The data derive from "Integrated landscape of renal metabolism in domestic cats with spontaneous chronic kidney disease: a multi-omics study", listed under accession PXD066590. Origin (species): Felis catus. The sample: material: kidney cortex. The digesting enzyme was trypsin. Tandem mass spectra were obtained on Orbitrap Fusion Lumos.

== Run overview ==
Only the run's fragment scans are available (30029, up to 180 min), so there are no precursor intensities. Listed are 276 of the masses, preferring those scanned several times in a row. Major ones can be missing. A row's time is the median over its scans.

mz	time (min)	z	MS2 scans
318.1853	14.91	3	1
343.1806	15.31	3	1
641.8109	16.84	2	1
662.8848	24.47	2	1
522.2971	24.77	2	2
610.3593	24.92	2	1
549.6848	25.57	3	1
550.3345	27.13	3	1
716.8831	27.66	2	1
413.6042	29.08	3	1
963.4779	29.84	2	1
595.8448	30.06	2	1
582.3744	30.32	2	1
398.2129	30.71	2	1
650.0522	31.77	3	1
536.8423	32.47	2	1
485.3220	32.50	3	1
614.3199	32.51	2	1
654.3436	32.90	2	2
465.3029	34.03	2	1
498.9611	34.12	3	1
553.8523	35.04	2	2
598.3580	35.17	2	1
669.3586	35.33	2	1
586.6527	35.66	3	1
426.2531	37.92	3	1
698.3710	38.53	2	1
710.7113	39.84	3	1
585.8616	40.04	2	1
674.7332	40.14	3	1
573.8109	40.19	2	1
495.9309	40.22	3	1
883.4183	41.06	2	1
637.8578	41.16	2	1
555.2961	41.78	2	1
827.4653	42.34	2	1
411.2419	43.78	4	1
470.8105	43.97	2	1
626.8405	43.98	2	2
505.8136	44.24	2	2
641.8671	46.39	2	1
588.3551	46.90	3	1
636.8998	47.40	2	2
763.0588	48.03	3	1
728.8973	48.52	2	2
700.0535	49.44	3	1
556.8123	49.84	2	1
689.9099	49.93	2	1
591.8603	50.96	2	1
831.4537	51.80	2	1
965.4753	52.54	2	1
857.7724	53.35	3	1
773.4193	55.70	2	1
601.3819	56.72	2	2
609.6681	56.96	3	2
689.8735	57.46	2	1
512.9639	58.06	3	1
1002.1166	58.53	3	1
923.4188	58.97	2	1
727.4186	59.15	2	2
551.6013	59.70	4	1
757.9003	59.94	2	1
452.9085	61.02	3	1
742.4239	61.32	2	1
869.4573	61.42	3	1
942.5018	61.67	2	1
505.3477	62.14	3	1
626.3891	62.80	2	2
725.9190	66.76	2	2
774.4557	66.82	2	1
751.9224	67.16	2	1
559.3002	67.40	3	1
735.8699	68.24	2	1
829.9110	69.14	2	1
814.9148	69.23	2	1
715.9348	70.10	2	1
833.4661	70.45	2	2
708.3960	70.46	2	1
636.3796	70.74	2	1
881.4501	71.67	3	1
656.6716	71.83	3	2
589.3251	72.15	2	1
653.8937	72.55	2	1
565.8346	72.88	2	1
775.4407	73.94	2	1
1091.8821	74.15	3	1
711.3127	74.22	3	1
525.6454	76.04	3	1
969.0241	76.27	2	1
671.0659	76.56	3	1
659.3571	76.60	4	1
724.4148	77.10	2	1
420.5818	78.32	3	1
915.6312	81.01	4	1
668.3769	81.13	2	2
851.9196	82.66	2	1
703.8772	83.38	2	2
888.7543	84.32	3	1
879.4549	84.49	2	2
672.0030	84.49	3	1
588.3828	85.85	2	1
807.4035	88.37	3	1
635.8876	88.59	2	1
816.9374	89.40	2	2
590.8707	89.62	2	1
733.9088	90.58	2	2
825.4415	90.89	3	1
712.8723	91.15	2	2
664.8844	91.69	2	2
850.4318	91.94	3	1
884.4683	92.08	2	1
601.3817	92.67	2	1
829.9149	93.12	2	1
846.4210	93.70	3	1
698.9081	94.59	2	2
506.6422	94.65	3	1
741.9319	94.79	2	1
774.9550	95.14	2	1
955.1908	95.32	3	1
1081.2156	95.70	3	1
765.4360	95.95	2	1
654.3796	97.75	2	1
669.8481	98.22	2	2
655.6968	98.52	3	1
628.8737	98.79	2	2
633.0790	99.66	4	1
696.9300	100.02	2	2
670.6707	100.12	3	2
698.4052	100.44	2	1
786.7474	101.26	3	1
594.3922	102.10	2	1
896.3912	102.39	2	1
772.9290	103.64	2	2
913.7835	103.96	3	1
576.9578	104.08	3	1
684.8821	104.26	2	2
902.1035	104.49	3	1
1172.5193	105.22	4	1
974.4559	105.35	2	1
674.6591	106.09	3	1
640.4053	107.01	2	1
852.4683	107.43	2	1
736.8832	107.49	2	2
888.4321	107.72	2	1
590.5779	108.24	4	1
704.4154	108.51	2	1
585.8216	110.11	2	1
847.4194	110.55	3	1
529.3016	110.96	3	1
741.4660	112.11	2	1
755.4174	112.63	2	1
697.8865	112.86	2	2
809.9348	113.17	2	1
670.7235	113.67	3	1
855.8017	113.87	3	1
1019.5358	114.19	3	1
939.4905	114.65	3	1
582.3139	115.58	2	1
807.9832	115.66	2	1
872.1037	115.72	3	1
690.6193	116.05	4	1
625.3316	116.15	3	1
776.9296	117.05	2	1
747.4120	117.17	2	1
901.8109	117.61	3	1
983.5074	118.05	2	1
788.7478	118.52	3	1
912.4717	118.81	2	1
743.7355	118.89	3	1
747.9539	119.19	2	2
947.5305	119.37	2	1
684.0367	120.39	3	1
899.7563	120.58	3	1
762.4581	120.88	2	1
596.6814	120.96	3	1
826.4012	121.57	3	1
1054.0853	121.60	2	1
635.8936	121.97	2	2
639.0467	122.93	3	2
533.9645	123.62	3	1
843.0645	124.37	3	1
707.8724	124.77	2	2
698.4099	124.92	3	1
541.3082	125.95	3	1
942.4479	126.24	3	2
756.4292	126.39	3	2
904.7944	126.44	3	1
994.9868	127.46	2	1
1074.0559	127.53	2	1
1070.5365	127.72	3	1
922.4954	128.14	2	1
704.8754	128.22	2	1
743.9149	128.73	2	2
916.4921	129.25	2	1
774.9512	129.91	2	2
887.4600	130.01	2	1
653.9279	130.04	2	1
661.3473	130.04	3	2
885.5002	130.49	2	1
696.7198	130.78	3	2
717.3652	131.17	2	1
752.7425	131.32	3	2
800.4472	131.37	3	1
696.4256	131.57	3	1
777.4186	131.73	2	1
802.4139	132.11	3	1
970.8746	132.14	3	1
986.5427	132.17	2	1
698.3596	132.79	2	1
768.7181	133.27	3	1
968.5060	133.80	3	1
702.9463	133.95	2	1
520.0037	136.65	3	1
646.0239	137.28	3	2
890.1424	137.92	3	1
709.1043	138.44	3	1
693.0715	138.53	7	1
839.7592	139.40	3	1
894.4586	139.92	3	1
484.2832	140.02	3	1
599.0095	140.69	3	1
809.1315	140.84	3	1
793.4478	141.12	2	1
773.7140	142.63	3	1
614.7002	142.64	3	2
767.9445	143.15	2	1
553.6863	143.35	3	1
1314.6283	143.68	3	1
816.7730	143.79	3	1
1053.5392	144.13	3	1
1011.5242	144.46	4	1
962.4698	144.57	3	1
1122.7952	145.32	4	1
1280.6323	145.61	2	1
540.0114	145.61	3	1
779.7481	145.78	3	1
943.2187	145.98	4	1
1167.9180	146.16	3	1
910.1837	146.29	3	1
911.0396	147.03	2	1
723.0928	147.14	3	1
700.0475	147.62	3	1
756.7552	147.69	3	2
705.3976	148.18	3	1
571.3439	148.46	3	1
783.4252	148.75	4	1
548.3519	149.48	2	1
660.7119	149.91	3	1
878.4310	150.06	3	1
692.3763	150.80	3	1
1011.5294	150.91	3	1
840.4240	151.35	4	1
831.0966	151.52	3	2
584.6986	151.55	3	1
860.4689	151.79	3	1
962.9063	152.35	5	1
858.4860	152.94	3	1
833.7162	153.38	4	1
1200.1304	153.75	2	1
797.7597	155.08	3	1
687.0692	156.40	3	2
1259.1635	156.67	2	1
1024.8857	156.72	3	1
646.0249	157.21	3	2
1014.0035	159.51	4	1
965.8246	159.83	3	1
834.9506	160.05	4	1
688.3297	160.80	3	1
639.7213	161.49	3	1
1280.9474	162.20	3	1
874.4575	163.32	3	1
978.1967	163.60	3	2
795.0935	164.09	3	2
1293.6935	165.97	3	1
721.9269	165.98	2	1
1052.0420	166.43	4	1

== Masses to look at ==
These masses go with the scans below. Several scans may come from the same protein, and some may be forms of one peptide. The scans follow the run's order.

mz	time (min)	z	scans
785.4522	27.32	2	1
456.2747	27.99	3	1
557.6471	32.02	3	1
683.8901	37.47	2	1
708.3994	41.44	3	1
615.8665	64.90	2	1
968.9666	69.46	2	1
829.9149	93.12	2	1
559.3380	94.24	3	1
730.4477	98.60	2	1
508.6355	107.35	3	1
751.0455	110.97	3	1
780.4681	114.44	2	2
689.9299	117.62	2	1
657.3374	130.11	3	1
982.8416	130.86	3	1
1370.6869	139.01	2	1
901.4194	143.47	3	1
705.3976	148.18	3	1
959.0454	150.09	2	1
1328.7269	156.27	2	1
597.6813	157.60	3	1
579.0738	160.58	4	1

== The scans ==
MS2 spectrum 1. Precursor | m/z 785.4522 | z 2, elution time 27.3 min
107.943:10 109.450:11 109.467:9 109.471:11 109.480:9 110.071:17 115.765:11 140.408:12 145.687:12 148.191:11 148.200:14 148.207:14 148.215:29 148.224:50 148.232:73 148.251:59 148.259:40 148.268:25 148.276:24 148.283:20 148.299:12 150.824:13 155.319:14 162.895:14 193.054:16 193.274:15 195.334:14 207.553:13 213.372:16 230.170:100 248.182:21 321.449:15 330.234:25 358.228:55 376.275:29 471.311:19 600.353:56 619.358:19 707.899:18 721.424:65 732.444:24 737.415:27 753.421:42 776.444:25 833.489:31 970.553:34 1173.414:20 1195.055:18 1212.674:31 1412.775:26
Assigned peaks: {"y1": 376.28, "y3": 619.36, "y4": 732.44, "y5": 833.49, "y6": 970.55, "y8": 1212.67, "b1": 358.23, "b2": 471.31, "b3": 600.35, "b4": 737.42, "a1": 330.23, "precursor-H2O^2": 776.44, "immonium H": 110.07, "cleaved tag": 230.17}
Hits:
* (tmt)-QIEHTLNEK(tmt) (confidence 99%)

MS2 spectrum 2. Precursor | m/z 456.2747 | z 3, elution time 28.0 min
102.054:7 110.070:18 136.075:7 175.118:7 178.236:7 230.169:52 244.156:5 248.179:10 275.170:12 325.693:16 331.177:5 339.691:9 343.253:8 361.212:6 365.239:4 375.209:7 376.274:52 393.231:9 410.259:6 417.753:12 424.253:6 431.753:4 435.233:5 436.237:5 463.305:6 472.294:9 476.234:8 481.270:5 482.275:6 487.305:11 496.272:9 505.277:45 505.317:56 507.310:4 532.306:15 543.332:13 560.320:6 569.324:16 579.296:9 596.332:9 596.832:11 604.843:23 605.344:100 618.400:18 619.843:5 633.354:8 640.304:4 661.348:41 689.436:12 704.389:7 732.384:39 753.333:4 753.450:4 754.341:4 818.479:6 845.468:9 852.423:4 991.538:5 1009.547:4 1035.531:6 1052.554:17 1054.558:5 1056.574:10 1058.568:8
Assigned peaks: {"y1": 376.27, "y2": 505.32, "y3": 618.40, "y4": 689.44, "y5": 818.48, "b1": 393.23, "b2^2": 275.17, "b3^2": 339.69, "b4^2": 375.21, "b5^2": 431.75, "b6": 991.54, "b6^2": 496.27, "y2-H2O": 487.31, "y2-H2O^2": 244.16, "b2-NH3": 532.31, "b3-NH3": 661.35, "b3-NH3^2": 331.18, "b4-NH3": 732.38, "b5-NH3": 845.47, "a1": 365.24, "immonium E": 102.05, "immonium Y": 136.08, "cleaved tag": 230.17}
Hits:
* (tmt)-YREALEK(tmt) (confidence 99%)

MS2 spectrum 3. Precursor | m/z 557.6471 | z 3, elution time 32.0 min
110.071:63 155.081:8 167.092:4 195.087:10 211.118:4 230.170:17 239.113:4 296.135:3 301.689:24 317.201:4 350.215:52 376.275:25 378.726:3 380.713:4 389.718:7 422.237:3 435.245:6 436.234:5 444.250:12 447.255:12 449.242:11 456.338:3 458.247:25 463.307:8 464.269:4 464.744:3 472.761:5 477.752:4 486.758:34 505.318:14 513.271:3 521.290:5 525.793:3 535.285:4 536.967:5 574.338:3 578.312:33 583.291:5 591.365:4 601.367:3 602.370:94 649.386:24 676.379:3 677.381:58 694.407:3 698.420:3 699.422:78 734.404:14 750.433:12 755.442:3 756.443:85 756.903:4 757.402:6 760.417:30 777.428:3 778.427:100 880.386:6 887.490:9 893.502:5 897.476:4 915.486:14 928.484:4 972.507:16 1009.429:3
Assigned peaks: {"y1": 376.28, "y2": 505.32, "y3": 602.37, "y3^2": 301.69, "y4": 699.42, "y4^2": 350.22, "y5": 756.44, "y5^2": 378.73, "y6": 893.50, "y6^2": 447.26, "b1": 317.20, "b2": 464.27, "b3": 521.29, "b4": 578.31, "b5": 677.38, "b6": 778.43, "b7": 915.49, "b7^2": 458.25, "b8": 972.51, "b8^2": 486.76, "b9^2": 535.29, "b6-H2O": 760.42, "b7-H2O": 897.48, "b7-H2O^2": 449.24, "b8-H2O^2": 477.75, "a5": 649.39, "a6": 750.43, "a7": 887.49, "internal GP": 155.08, "internal HG-CO": 167.09, "internal HG": 195.09, "internal TH-CO": 211.12, "internal TH": 239.11, "internal THG": 296.14, "immonium H": 110.07, "cleaved tag": 230.17}
Hits:
* (tmt)-SFGGVTHGPPEK(tmt) (confidence 99%)

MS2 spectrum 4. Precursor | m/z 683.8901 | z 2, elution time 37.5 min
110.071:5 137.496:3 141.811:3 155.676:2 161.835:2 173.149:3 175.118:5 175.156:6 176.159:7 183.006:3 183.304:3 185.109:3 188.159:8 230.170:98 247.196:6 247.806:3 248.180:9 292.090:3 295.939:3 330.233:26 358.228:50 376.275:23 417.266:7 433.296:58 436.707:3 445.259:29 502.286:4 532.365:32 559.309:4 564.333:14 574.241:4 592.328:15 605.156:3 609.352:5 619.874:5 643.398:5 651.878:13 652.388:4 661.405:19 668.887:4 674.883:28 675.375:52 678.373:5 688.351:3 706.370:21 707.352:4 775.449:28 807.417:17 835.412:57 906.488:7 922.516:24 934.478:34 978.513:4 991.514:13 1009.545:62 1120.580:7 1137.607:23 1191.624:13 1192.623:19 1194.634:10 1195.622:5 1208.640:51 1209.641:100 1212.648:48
Assigned peaks: {"y1": 376.28, "y2": 433.30, "y3": 532.37, "y4": 661.41, "y5": 775.45, "y6": 922.52, "y7": 1009.55, "b1": 358.23, "b2": 445.26, "b3": 592.33, "b4": 706.37, "b5": 835.41, "b6": 934.48, "y4-H2O": 643.40, "a1": 330.23, "a2": 417.27, "a3": 564.33, "a4": 678.37, "a5": 807.42, "a6": 906.49, "precursor-H2O^2": 674.88, "precursor-NH3^2": 675.38, "cleaved tag": 230.17}
Hits:
* (tmt)-QSFNEVGK(tmt) (confidence 99%)

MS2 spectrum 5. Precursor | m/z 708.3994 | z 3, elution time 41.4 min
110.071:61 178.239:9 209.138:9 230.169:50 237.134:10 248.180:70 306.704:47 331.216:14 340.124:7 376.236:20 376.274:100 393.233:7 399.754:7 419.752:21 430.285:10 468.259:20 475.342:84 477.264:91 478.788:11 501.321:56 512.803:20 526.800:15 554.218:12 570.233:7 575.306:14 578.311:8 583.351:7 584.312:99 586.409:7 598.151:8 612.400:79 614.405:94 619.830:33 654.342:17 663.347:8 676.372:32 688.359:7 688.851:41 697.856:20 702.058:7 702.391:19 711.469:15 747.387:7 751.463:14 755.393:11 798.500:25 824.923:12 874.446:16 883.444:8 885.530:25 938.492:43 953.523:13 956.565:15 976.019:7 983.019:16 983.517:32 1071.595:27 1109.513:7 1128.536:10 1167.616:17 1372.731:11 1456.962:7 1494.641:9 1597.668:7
Assigned peaks: {"y1": 376.27, "y2": 475.34, "y3": 612.40, "y3^2": 306.70, "y4": 711.47, "y5": 798.50, "y5^2": 399.75, "y6": 885.53, "y7": 956.57, "y7^2": 478.79, "y8": 1071.60, "y11": 1372.73, "y12^2": 755.39, "b1": 331.22, "b2": 430.29, "b3": 501.32, "b4": 614.41, "b5": 751.46, "b5^2": 376.24, "b6^2": 419.75, "b7": 953.52, "b7^2": 477.26, "b8^2": 526.80, "b9": 1167.62, "b9^2": 584.31, "b10^2": 619.83, "b11^2": 663.35, "b14^2": 824.92, "b7-H2O^2": 468.26, "b9-H2O^2": 575.31, "b11-H2O^2": 654.34, "b12-H2O^2": 697.86, "b13-H2O^2": 747.39, "a4": 586.41, "precursor-H2O^3": 702.39, "internal VH-CO": 209.14, "internal VH": 237.13, "internal HSD": 340.12, "immonium H": 110.07, "cleaved tag": 230.17}
Hits:
* (tmt)-TVAIHSDVDASSVHVK(tmt) (confidence 99%)

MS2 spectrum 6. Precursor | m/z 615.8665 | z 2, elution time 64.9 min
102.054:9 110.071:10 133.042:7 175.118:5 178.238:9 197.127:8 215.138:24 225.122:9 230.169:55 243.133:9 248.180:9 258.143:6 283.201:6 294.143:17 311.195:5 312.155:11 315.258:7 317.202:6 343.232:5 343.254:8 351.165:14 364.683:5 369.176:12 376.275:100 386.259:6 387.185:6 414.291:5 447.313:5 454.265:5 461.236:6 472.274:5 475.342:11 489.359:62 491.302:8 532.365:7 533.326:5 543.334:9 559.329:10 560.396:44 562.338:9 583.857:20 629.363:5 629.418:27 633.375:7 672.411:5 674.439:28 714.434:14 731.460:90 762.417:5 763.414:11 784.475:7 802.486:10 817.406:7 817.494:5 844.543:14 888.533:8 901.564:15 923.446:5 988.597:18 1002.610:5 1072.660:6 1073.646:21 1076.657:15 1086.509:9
Assigned peaks: {"y1": 376.28, "y2": 489.36, "y3": 560.40, "y4": 674.44, "y5": 731.46, "y6": 844.54, "y7": 901.56, "y8": 988.60, "b2": 243.13, "b4": 387.19, "y5-NH3": 714.43, "b2-H2O": 225.12, "b3-H2O": 312.16, "b4-H2O": 369.18, "a1": 102.05, "a2": 215.14, "internal LSG": 258.14, "cleaved tag": 230.17}
Hits:
* ELSGLGNALK(tmt) (confidence 99%)

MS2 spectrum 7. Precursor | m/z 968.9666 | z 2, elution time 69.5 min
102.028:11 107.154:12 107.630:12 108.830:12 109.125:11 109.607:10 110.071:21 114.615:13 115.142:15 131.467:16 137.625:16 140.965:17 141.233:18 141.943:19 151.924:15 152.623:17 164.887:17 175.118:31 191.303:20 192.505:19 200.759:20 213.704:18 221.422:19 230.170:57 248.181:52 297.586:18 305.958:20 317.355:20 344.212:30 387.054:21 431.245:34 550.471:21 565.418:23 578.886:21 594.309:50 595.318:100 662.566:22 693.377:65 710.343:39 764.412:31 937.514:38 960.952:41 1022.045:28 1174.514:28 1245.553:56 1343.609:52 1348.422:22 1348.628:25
Assigned peaks: {"y1": 175.12, "y5": 595.32, "y6": 710.34, "y12": 1343.61, "b1": 344.21, "b2": 431.25, "b3": 594.31, "b4": 693.38, "b5": 764.41, "cleaved tag": 230.17}
Hits:
* (tmt)-NSYVAGQYDDVASYR (confidence 99%)

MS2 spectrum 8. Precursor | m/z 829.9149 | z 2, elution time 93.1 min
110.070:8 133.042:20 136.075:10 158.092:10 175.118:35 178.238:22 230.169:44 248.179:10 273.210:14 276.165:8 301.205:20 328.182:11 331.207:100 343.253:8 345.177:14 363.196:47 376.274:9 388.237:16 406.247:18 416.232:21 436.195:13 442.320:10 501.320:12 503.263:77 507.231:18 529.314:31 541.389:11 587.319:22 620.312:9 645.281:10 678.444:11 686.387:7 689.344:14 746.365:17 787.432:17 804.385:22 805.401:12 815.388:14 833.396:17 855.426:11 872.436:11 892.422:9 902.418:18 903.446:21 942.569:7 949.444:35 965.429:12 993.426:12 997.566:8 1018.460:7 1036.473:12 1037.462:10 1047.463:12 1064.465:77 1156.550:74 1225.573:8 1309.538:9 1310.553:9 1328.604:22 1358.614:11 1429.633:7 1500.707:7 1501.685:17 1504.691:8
Assigned peaks: {"y1": 175.12, "y3": 331.21, "y7": 855.43, "y10": 1156.55, "y12": 1358.61, "b1": 301.21, "b2": 388.24, "b3": 503.26, "b6": 804.39, "b7": 903.45, "b10": 1328.60, "y1-NH3": 158.09, "a1": 273.21, "immonium Y": 136.08, "cleaved tag": 230.17}
Hits:
* (tmt)-ASN(deam)TAEVYFDGVR (confidence 99%)

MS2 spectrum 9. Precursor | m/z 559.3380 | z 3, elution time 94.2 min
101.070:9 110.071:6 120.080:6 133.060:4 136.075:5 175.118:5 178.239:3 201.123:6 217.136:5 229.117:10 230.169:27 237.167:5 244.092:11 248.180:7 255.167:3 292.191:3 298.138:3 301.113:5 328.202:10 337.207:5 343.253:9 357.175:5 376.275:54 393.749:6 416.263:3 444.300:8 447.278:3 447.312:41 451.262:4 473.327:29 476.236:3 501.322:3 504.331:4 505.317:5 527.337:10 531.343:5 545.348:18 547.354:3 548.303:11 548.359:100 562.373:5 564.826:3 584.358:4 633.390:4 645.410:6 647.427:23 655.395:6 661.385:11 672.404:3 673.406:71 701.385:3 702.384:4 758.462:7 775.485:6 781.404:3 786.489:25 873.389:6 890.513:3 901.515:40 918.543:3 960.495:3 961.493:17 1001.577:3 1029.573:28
Assigned peaks: {"y1": 376.28, "y2": 447.31, "y3": 548.36, "y4": 647.43, "y5": 775.49, "y6": 890.51, "b1": 343.25, "b2": 444.30, "b3": 545.35, "b4": 673.41, "b5": 786.49, "b6": 901.52, "b7": 1029.57, "y5-NH3": 758.46, "b3-H2O": 527.34, "b4-H2O": 655.40, "a4": 645.41, "a7": 1001.58, "internal VT": 201.12, "internal LD": 229.12, "internal DQ": 244.09, "internal QLD": 357.18, "immonium Q": 101.07, "cleaved tag": 230.17}
Hits:
* (tmt)-ITTQLDQVTAK(tmt) (confidence 99%)

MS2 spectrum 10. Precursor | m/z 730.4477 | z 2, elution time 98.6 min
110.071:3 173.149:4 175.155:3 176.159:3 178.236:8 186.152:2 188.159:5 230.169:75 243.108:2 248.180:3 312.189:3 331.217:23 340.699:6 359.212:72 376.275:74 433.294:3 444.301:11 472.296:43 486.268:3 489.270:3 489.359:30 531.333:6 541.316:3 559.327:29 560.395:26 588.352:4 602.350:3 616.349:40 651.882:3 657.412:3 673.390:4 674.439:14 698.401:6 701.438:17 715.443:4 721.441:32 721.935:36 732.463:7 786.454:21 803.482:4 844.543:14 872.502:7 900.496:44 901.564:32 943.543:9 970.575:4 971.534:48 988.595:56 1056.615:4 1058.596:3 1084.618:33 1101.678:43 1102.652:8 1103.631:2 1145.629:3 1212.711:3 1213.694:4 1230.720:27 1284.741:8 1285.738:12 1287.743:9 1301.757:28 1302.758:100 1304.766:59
Compared with scan 6, this peptide measures about 229.16 Da heavier. Shared peaks include scan 6's y1, y2, y3, y4, y6, y7 and y8. Moved by the same mass: scan 6's b2 to 472.30, b4 to 616.35.
Assigned peaks: {"y1": 376.28, "y2": 489.36, "y3": 560.40, "y4": 674.44, "y6": 844.54, "y7": 901.56, "y8": 988.60, "y9": 1101.68, "b1": 359.21, "b2": 472.30, "b3": 559.33, "b4": 616.35, "b6": 786.45, "b7": 900.50, "b8": 971.53, "b9": 1084.62, "y4-NH3": 657.41, "b3-H2O": 541.32, "a1": 331.22, "a2": 444.30, "a3": 531.33, "a4": 588.35, "a7": 872.50, "a8": 943.54, "precursor-H2O^2": 721.44, "precursor-NH3^2": 721.94, "internal GNA": 243.11, "cleaved tag": 230.17}
Hits:
* (tmt)-ELSGLGNALK(tmt) (confidence 99%)

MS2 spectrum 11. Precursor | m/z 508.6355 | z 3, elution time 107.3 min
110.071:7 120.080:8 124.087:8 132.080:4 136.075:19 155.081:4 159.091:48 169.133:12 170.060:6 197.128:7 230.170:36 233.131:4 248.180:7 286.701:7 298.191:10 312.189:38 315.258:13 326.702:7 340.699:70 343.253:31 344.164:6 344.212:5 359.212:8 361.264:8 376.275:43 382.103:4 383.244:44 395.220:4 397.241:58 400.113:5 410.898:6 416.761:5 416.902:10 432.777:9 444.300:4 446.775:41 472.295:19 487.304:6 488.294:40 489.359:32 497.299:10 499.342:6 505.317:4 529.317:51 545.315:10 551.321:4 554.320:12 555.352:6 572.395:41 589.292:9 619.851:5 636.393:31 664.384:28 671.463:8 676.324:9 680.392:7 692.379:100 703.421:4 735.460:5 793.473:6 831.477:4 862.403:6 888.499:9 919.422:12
Assigned peaks: {"y1": 376.28, "y2": 489.36, "y3": 636.39, "y4": 735.46, "y5^2": 416.76, "b1": 359.21, "b2": 472.30, "b3": 529.32, "b4": 692.38, "b6": 888.50, "y3-CH4SO": 572.40, "y4-CH4SO": 671.46, "a2": 444.30, "a4": 664.38, "precursor-CH4SO^3": 487.30, "internal PVM(ox)": 344.16, "immonium Y": 136.08, "cleaved tag": 230.17}
Hits:
* (tmt)-EIGYPVM(ox)IK(tmt) (confidence 99%)

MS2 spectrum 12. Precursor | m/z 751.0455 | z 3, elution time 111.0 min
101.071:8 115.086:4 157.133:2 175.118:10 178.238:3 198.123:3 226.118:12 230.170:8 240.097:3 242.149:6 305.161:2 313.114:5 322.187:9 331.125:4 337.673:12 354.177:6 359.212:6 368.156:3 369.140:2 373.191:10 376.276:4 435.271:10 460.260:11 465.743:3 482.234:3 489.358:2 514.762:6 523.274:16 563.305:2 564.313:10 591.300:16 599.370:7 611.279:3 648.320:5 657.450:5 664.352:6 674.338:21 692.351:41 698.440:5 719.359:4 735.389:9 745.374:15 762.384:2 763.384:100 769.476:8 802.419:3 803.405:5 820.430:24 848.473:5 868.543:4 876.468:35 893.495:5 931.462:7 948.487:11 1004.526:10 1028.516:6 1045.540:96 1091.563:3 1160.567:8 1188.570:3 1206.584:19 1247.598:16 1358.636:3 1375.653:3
Assigned peaks: {"y1": 175.12, "y2": 322.19, "y3": 435.27, "y4": 564.31, "y6": 820.43, "y7": 948.49, "y8": 1045.54, "y8^2": 523.27, "y9": 1160.57, "y10": 1247.60, "y11": 1375.65, "b1": 359.21, "b2": 460.26, "b3": 591.30, "b4": 692.35, "b5": 763.38, "b6": 876.47, "b7": 1004.53, "b8": 1091.56, "b9": 1206.58, "y2-NH3": 305.16, "y6-H2O": 802.42, "y6-NH3": 803.41, "y7-NH3": 931.46, "y7-H2O^2": 465.74, "y8-NH3": 1028.52, "y8-NH3^2": 514.76, "y11-NH3": 1358.64, "b4-H2O": 674.34, "b9-H2O": 1188.57, "a3": 563.31, "a4": 664.35, "a5": 735.39, "a6": 848.47, "precursor-NH3^3": 745.37, "internal PQ-CO": 198.12, "internal PQ": 226.12, "internal LQ": 242.15, "internal QSD-H2O": 313.11, "internal QSD": 331.13, "internal PQQ": 354.18, "internal PQQQ": 482.23, "internal PQQQE": 611.28, "immonium Q": 101.07, "cleaved tag": 230.17}
Hits:
* (tmt)-ETMTALQSDPQQQELFR (confidence 99%)

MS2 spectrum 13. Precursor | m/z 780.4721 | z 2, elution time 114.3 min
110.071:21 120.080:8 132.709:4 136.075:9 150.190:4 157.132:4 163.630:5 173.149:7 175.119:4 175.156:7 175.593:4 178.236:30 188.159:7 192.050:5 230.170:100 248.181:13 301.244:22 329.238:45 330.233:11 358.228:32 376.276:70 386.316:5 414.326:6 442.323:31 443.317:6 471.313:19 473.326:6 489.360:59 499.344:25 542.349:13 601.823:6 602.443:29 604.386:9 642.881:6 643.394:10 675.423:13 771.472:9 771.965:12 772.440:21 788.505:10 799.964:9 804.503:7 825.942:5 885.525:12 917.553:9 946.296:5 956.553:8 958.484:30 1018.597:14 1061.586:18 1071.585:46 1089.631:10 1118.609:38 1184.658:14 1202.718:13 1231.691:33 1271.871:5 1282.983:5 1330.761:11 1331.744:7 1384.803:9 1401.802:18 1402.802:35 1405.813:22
Assigned peaks: {"y1": 376.28, "y2": 489.36, "y3": 604.39, "y4": 675.42, "y5": 788.51, "y6": 917.55, "y7": 1018.60, "y8": 1089.63, "y9": 1202.72, "b1": 358.23, "b2": 471.31, "b3": 542.35, "b4": 643.39, "b5": 772.44, "b6": 885.53, "b7": 956.55, "b8": 1071.59, "a1": 330.23, "a2": 443.32, "precursor-H2O^2": 771.47, "precursor-NH3^2": 771.97, "cleaved tag": 230.17}
Hits:
* (tmt)-QLATEIADIK(tmt) (confidence 99%)

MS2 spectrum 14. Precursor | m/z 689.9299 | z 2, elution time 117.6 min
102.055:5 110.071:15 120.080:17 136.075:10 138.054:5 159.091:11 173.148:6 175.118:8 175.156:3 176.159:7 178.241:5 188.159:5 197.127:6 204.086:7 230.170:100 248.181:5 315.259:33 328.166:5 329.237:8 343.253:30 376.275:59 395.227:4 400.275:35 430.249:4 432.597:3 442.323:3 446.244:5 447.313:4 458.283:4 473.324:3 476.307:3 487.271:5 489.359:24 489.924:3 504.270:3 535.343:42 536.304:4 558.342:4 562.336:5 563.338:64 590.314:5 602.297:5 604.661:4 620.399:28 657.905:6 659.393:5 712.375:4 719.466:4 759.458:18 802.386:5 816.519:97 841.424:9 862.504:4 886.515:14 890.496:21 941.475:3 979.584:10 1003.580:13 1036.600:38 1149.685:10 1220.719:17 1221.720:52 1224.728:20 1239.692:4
Assigned peaks: {"y1": 376.28, "y2": 489.36, "y3": 620.40, "y4": 719.47, "y5": 816.52, "y6": 979.58, "y7": 1036.60, "b1": 343.25, "b2": 400.28, "b3": 563.34, "b5": 759.46, "b6": 890.50, "b7": 1003.58, "a1": 315.26, "a3": 535.34, "a6": 862.50, "internal PV": 197.13, "internal PVM": 328.17, "immonium Y": 136.08, "cleaved tag": 230.17}
Hits:
* (tmt)-IGYPVMIK(tmt) (confidence 99%)

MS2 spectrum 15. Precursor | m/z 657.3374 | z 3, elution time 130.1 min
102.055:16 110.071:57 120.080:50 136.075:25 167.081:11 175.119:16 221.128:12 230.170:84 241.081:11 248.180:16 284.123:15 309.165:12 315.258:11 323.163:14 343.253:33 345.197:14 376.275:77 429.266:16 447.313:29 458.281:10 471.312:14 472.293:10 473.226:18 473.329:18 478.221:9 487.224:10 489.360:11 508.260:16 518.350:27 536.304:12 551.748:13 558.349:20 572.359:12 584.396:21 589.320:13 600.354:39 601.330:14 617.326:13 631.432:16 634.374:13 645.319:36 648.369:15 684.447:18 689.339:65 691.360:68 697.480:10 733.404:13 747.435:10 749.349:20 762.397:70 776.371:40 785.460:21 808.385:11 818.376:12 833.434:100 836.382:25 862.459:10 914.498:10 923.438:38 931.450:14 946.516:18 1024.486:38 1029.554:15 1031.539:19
Assigned peaks: {"y1": 175.12, "y6": 689.34, "y7": 776.37, "y8": 923.44, "y9": 1024.49, "b2": 429.27, "b4": 691.36, "b5": 762.40, "b6": 833.43, "b7": 946.52, "b8-H2O": 1029.55, "immonium F": 120.08, "cleaved tag": 230.17}
Hits:
* (tmt)-AQFDAALTFSPSQMAR (confidence 99%)
Likely co-fragmented peptide: (tmt)-AIVAIENPADVSVISSR, charge 3, m/z 657.38; its peaks: b4 584.40, y6 648.37, b5 697.48, y7 747.44, y8 862.46

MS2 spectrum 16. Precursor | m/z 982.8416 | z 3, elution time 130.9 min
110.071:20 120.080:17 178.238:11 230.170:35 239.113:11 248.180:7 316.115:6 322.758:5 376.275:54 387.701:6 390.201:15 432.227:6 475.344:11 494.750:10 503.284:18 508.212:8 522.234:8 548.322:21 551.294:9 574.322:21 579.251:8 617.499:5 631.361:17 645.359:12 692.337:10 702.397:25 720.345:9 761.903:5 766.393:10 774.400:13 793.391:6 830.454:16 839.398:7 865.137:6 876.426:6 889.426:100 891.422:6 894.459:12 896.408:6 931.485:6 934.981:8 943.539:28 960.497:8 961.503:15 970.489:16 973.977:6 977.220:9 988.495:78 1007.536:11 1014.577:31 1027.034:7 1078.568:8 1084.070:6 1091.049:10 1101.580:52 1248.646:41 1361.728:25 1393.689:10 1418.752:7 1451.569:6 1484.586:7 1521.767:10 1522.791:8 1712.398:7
Assigned peaks: {"y1": 376.28, "y3": 548.32, "y5": 766.39, "y6": 894.46, "y7": 1007.54, "y8": 1078.57, "y13^2": 793.39, "b1": 390.20, "b2": 503.28, "b3": 574.32, "b4": 645.36, "b5": 774.40, "b6": 889.43, "b7": 988.50, "b8": 1101.58, "b9": 1248.65, "b10": 1361.73, "b11": 1418.75, "b15^2": 934.98, "b16^2": 970.49, "b17^2": 1027.03, "y4-CH4SO": 631.36, "y5-CH4SO": 702.40, "y6-CH4SO": 830.45, "y7-CH4SO": 943.54, "y8-CH4SO": 1014.58, "a7": 960.50, "precursor-CH4SO^3": 961.50, "internal TH": 239.11, "internal AED": 316.12, "internal PDTHA": 522.23, "immonium H": 110.07, "immonium F": 120.08, "cleaved tag": 230.17}
Hits:
* (tmt)-C(cam)LAAEDVIFIGPDTHAIQAM(ox)GDK(tmt) (confidence 99%)

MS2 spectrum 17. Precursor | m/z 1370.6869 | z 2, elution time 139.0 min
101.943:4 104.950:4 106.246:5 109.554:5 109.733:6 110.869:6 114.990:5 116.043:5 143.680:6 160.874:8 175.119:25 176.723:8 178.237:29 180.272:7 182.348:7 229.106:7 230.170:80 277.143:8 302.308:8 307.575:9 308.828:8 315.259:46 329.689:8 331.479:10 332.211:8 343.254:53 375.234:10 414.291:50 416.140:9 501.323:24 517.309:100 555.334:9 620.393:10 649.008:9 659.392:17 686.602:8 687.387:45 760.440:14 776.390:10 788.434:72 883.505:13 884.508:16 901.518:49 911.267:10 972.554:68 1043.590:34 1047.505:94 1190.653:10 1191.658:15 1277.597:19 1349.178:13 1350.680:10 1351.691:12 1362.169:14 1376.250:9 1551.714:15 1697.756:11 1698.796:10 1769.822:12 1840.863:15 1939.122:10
Assigned peaks: {"y1": 175.12, "y3": 375.23, "y5": 517.31, "y8": 776.39, "y11": 1047.51, "y13": 1277.60, "b1": 343.25, "b2": 414.29, "b3": 501.32, "b5": 687.39, "b6": 788.43, "b7": 901.52, "b8": 972.55, "b9": 1043.59, "b10": 1190.65, "b11": 1350.68, "b7-H2O": 883.51, "a1": 315.26, "a5": 659.39, "a6": 760.44, "precursor-NH3^2": 1362.17, "cleaved tag": 230.17, "b10 isotope": 1191.66, "b11 isotope": 1351.69}
Hits:
* (tmt)-LASGETIAAFC(cam)LTEPSSGSDAASIR (confidence 99%)

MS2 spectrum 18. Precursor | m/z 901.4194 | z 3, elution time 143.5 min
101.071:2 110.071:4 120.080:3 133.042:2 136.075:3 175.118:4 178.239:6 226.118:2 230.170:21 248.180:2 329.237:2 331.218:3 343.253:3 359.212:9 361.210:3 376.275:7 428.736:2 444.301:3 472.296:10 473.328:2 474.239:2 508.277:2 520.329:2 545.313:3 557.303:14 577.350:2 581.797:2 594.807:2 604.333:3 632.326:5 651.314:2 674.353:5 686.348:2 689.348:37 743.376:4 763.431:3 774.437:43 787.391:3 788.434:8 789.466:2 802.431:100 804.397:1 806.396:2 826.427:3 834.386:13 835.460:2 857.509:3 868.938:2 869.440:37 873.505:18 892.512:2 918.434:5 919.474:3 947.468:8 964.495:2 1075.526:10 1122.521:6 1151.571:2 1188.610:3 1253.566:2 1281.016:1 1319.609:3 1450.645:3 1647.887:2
Assigned peaks: {"y1": 175.12, "y5": 557.30, "y6": 686.35, "y7": 787.39, "y8": 918.43, "y10": 1122.52, "y11": 1253.57, "b1": 329.24, "b3": 545.31, "b4": 674.35, "b5": 834.39, "b6": 947.47, "b7": 1075.53, "b8": 1188.61, "y14-CH4SO": 1450.65, "a6": 919.47, "immonium Q": 101.07, "immonium F": 120.08, "immonium C(cam)": 133.04, "cleaved tag": 230.17}
Hits:
* (tmt)-VTDEC(cam)IQIM(ox)GGMGFMTEPGVER (confidence 90%)
* (tmt)-VTDEC(cam)IQIMGGM(ox)GFMTEPGVER (confidence 5%)

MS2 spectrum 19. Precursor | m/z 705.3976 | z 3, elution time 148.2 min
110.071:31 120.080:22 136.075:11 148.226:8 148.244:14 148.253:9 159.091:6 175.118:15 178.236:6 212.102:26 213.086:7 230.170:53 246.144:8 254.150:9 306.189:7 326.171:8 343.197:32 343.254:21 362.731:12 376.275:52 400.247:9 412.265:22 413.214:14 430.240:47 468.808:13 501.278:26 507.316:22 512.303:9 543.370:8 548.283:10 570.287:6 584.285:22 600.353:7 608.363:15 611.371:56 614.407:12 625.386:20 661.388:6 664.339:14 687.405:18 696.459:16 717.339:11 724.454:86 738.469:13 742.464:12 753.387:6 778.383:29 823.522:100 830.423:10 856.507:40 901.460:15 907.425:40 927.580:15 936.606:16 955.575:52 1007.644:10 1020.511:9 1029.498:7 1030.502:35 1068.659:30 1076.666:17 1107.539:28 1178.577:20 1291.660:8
Assigned peaks: {"y1": 175.12, "y4": 430.24, "y5": 501.28, "y6": 664.34, "y7": 778.38, "y8": 907.43, "y9": 1020.51, "y10": 1107.54, "y11": 1178.58, "y12": 1291.66, "b1": 343.25, "b4": 611.37, "b5": 724.45, "b6": 823.52, "b7": 936.61, "b8": 1007.64, "y4-NH3": 413.21, "b9-H2O": 1076.67, "a5": 696.46, "internal PN": 212.10, "immonium Y": 136.08, "cleaved tag": 230.17}
Hits:
* (tmt)-LPNGLVIASLENYAPASR (confidence 99%)

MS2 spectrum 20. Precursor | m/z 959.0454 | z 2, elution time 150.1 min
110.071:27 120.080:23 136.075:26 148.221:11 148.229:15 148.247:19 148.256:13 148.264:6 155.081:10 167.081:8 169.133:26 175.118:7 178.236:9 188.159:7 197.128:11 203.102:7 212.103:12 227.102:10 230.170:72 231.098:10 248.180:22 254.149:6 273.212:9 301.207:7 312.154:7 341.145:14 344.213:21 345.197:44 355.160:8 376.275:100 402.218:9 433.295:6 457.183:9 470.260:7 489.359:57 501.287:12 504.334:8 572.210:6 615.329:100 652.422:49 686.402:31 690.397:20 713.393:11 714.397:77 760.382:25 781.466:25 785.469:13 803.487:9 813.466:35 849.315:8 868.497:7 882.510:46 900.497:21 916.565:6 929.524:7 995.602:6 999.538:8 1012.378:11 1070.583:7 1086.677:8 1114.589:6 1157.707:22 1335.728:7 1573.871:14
Assigned peaks: {"y1": 376.28, "y2": 433.30, "y3": 504.33, "y5": 690.40, "y6": 803.49, "y7": 916.57, "y9": 1086.68, "y10": 1157.71, "y14": 1573.87, "b1": 344.21, "b5": 760.38, "y6-H2O": 785.47, "immonium F": 120.08, "cleaved tag": 230.17}
Hits:
* (tmt)-NPFGN(deam)AGLLLGEAGK(tmt) (confidence 90%)
* (tmt)-N(deam)PFGNAGLLLGEAGK(tmt) (confidence 5%)

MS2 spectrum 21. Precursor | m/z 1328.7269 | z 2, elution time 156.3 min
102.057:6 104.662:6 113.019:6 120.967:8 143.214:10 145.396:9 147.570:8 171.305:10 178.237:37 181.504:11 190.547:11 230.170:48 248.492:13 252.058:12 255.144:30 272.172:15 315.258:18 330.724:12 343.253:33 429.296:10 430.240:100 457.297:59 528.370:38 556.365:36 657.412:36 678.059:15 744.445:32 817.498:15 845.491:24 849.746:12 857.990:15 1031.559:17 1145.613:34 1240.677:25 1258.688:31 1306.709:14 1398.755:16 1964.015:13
Assigned peaks: {"y2": 272.17, "y4": 430.24, "y12": 1240.68, "y14": 1398.76, "b1": 343.25, "b2": 457.30, "b3": 556.37, "b4": 657.41, "b5": 744.45, "b6": 845.49, "b8": 1145.61, "b9": 1258.69, "y2-NH3": 255.14, "a1": 315.26, "a3": 528.37, "a6": 817.50, "cleaved tag": 230.17}
Hits:
* (tmt)-LNVTSTWNLASPLLSVSVDGTPR (confidence 99%)

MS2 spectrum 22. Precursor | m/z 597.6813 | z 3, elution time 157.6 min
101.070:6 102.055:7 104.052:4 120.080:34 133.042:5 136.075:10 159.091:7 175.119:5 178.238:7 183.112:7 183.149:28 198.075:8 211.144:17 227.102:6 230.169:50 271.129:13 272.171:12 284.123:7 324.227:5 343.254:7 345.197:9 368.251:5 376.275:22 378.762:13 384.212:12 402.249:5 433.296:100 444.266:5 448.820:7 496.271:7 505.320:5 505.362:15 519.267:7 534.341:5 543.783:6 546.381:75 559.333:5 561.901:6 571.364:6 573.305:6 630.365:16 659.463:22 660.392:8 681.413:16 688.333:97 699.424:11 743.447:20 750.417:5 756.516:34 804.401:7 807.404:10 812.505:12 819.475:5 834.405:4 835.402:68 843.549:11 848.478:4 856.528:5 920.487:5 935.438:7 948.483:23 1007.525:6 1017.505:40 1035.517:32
Assigned peaks: {"y1": 376.28, "y2": 433.30, "y3": 546.38, "y4": 659.46, "y5": 756.52, "y5^2": 378.76, "y6": 843.55, "b1": 345.20, "b2": 444.27, "b3": 573.31, "b4": 688.33, "b5": 835.40, "b6": 948.48, "b7": 1035.52, "b7-H2O": 1017.51, "a5": 807.40, "a6": 920.49, "a7": 1007.53, "internal PL-CO": 183.15, "internal PL": 211.14, "internal PLL": 324.23, "immonium E": 102.06, "immonium F": 120.08, "cleaved tag": 230.17}
Hits:
* (tmt)-DVEDFLSPLLGK(tmt) (confidence 99%)

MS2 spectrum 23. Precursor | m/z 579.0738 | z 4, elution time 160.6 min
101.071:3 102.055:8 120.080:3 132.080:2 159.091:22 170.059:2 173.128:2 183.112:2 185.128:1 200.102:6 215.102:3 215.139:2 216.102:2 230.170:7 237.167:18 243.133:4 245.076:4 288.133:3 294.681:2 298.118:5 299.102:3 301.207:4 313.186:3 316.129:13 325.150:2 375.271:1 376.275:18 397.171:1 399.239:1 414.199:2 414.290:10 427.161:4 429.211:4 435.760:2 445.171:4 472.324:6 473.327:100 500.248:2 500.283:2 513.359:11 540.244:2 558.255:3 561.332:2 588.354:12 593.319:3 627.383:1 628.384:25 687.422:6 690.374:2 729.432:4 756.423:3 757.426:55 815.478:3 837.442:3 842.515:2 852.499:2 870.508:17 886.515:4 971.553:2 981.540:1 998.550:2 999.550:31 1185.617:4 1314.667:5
Assigned peaks: {"y1": 376.28, "y2": 473.33, "y2^2": 237.17, "y3": 588.35, "y3^2": 294.68, "y4": 687.42, "y5": 815.48, "y6": 886.52, "b1": 301.21, "b2": 414.29, "b3": 513.36, "b4": 628.38, "b5": 757.43, "b6": 870.51, "b7": 999.55, "b9": 1314.67, "y5-H2O^2": 399.24, "b6-H2O": 852.50, "b7-H2O": 981.54, "a5": 729.43, "a6": 842.52, "a7": 971.55, "internal IA": 185.13, "internal AQ": 200.10, "internal VD": 215.10, "internal EL-CO": 215.14, "internal EL": 243.13, "internal DE": 245.08, "internal EW-CO": 288.13, "internal EW-H2O": 298.12, "internal IAQ": 313.19, "internal EW": 316.13, "internal AQVD": 414.20, "internal EWE-H2O": 427.16, "internal LEW": 429.21, "internal EWE": 445.17, "internal WEIA": 500.25, "internal ELEW": 558.26, "immonium Q": 101.07, "immonium E": 102.06, "immonium W": 159.09, "cleaved tag": 230.17}
Hits:
* (tmt)-ALVDELEWEIAQVDPK(tmt) (confidence 99%)

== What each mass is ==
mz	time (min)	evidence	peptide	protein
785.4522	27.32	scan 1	(tmt)-QIEHTLNEK(tmt)	PRKACA
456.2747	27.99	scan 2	(tmt)-YREALEK(tmt)	SOD2
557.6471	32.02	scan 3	(tmt)-SFGGVTHGPPEK(tmt)	ACADVL
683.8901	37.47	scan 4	(tmt)-QSFNEVGK(tmt)	RRAS
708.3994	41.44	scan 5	(tmt)-TVAIHSDVDASSVHVK(tmt)	PCCA
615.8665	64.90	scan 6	ELSGLGNALK(tmt)	ACADVL
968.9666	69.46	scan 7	(tmt)-NSYVAGQYDDVASYR	G6PD
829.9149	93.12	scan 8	(tmt)-ASN(deam)TAEVYFDGVR	ACADVL
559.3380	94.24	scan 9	(tmt)-ITTQLDQVTAK(tmt)	EEA1
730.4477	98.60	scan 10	(tmt)-ELSGLGNALK(tmt)	ACADVL
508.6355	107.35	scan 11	(tmt)-EIGYPVM(ox)IK(tmt)	PCCA
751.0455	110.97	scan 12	(tmt)-ETMTALQSDPQQQELFR	ACADVL
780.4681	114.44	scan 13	(tmt)-QLATEIADIK(tmt)	EEA1
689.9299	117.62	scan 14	(tmt)-IGYPVMIK(tmt)	PCCA
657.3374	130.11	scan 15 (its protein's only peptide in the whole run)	(tmt)-AQFDAALTFSPSQMAR	ARSA (rests on one peptide)
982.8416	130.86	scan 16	(tmt)-C(cam)LAAEDVIFIGPDTHAIQAM(ox)GDK(tmt)	PCCA
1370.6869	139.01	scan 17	(tmt)-LASGETIAAFC(cam)LTEPSSGSDAASIR	ACADVL
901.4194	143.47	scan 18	(tmt)-VTDEC(cam)IQIM(ox)GGMGFMTEPGVER (site uncertain)	ACADVL
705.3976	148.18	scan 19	(tmt)-LPNGLVIASLENYAPASR	UQCRC2
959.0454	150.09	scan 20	(tmt)-NPFGN(deam)AGLLLGEAGK(tmt) (site uncertain)	ACADVL
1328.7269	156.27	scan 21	(tmt)-LNVTSTWNLASPLLSVSVDGTPR	PCCA
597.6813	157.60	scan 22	(tmt)-DVEDFLSPLLGK(tmt)	Large ribosomal subunit protein mL49 (A0ABI7ZRE6)
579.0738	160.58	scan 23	(tmt)-ALVDELEWEIAQVDPK(tmt)	S100A3

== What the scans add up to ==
- Scans 3, 6, 8, 10, 12, 17, 18 and 20: 7 peptides of Very long-chain specific acyl-CoA dehydrogenase, mitochondrial (ACADVL, A0ABI7XMS7). These scans cover residues 205-229, 287-298, 304-316, 429-450, 483-507 and 616-632 of its 655 residues.
- Scans 5, 11, 14, 16 and 21: 5 peptides of Propionyl-CoA carboxylase alpha chain, mitochondrial (PCCA, A0ABI7WMA6). These scans cover residues 93-108, 159-181, 215-223 and 596-618 of its 734 residues.
- Scans 9 and 13: 2 peptides of Early endosome antigen 1 (EEA1, A0ABI7XHW7). These scans cover residues 166-175 and 693-703 of its 1418 residues.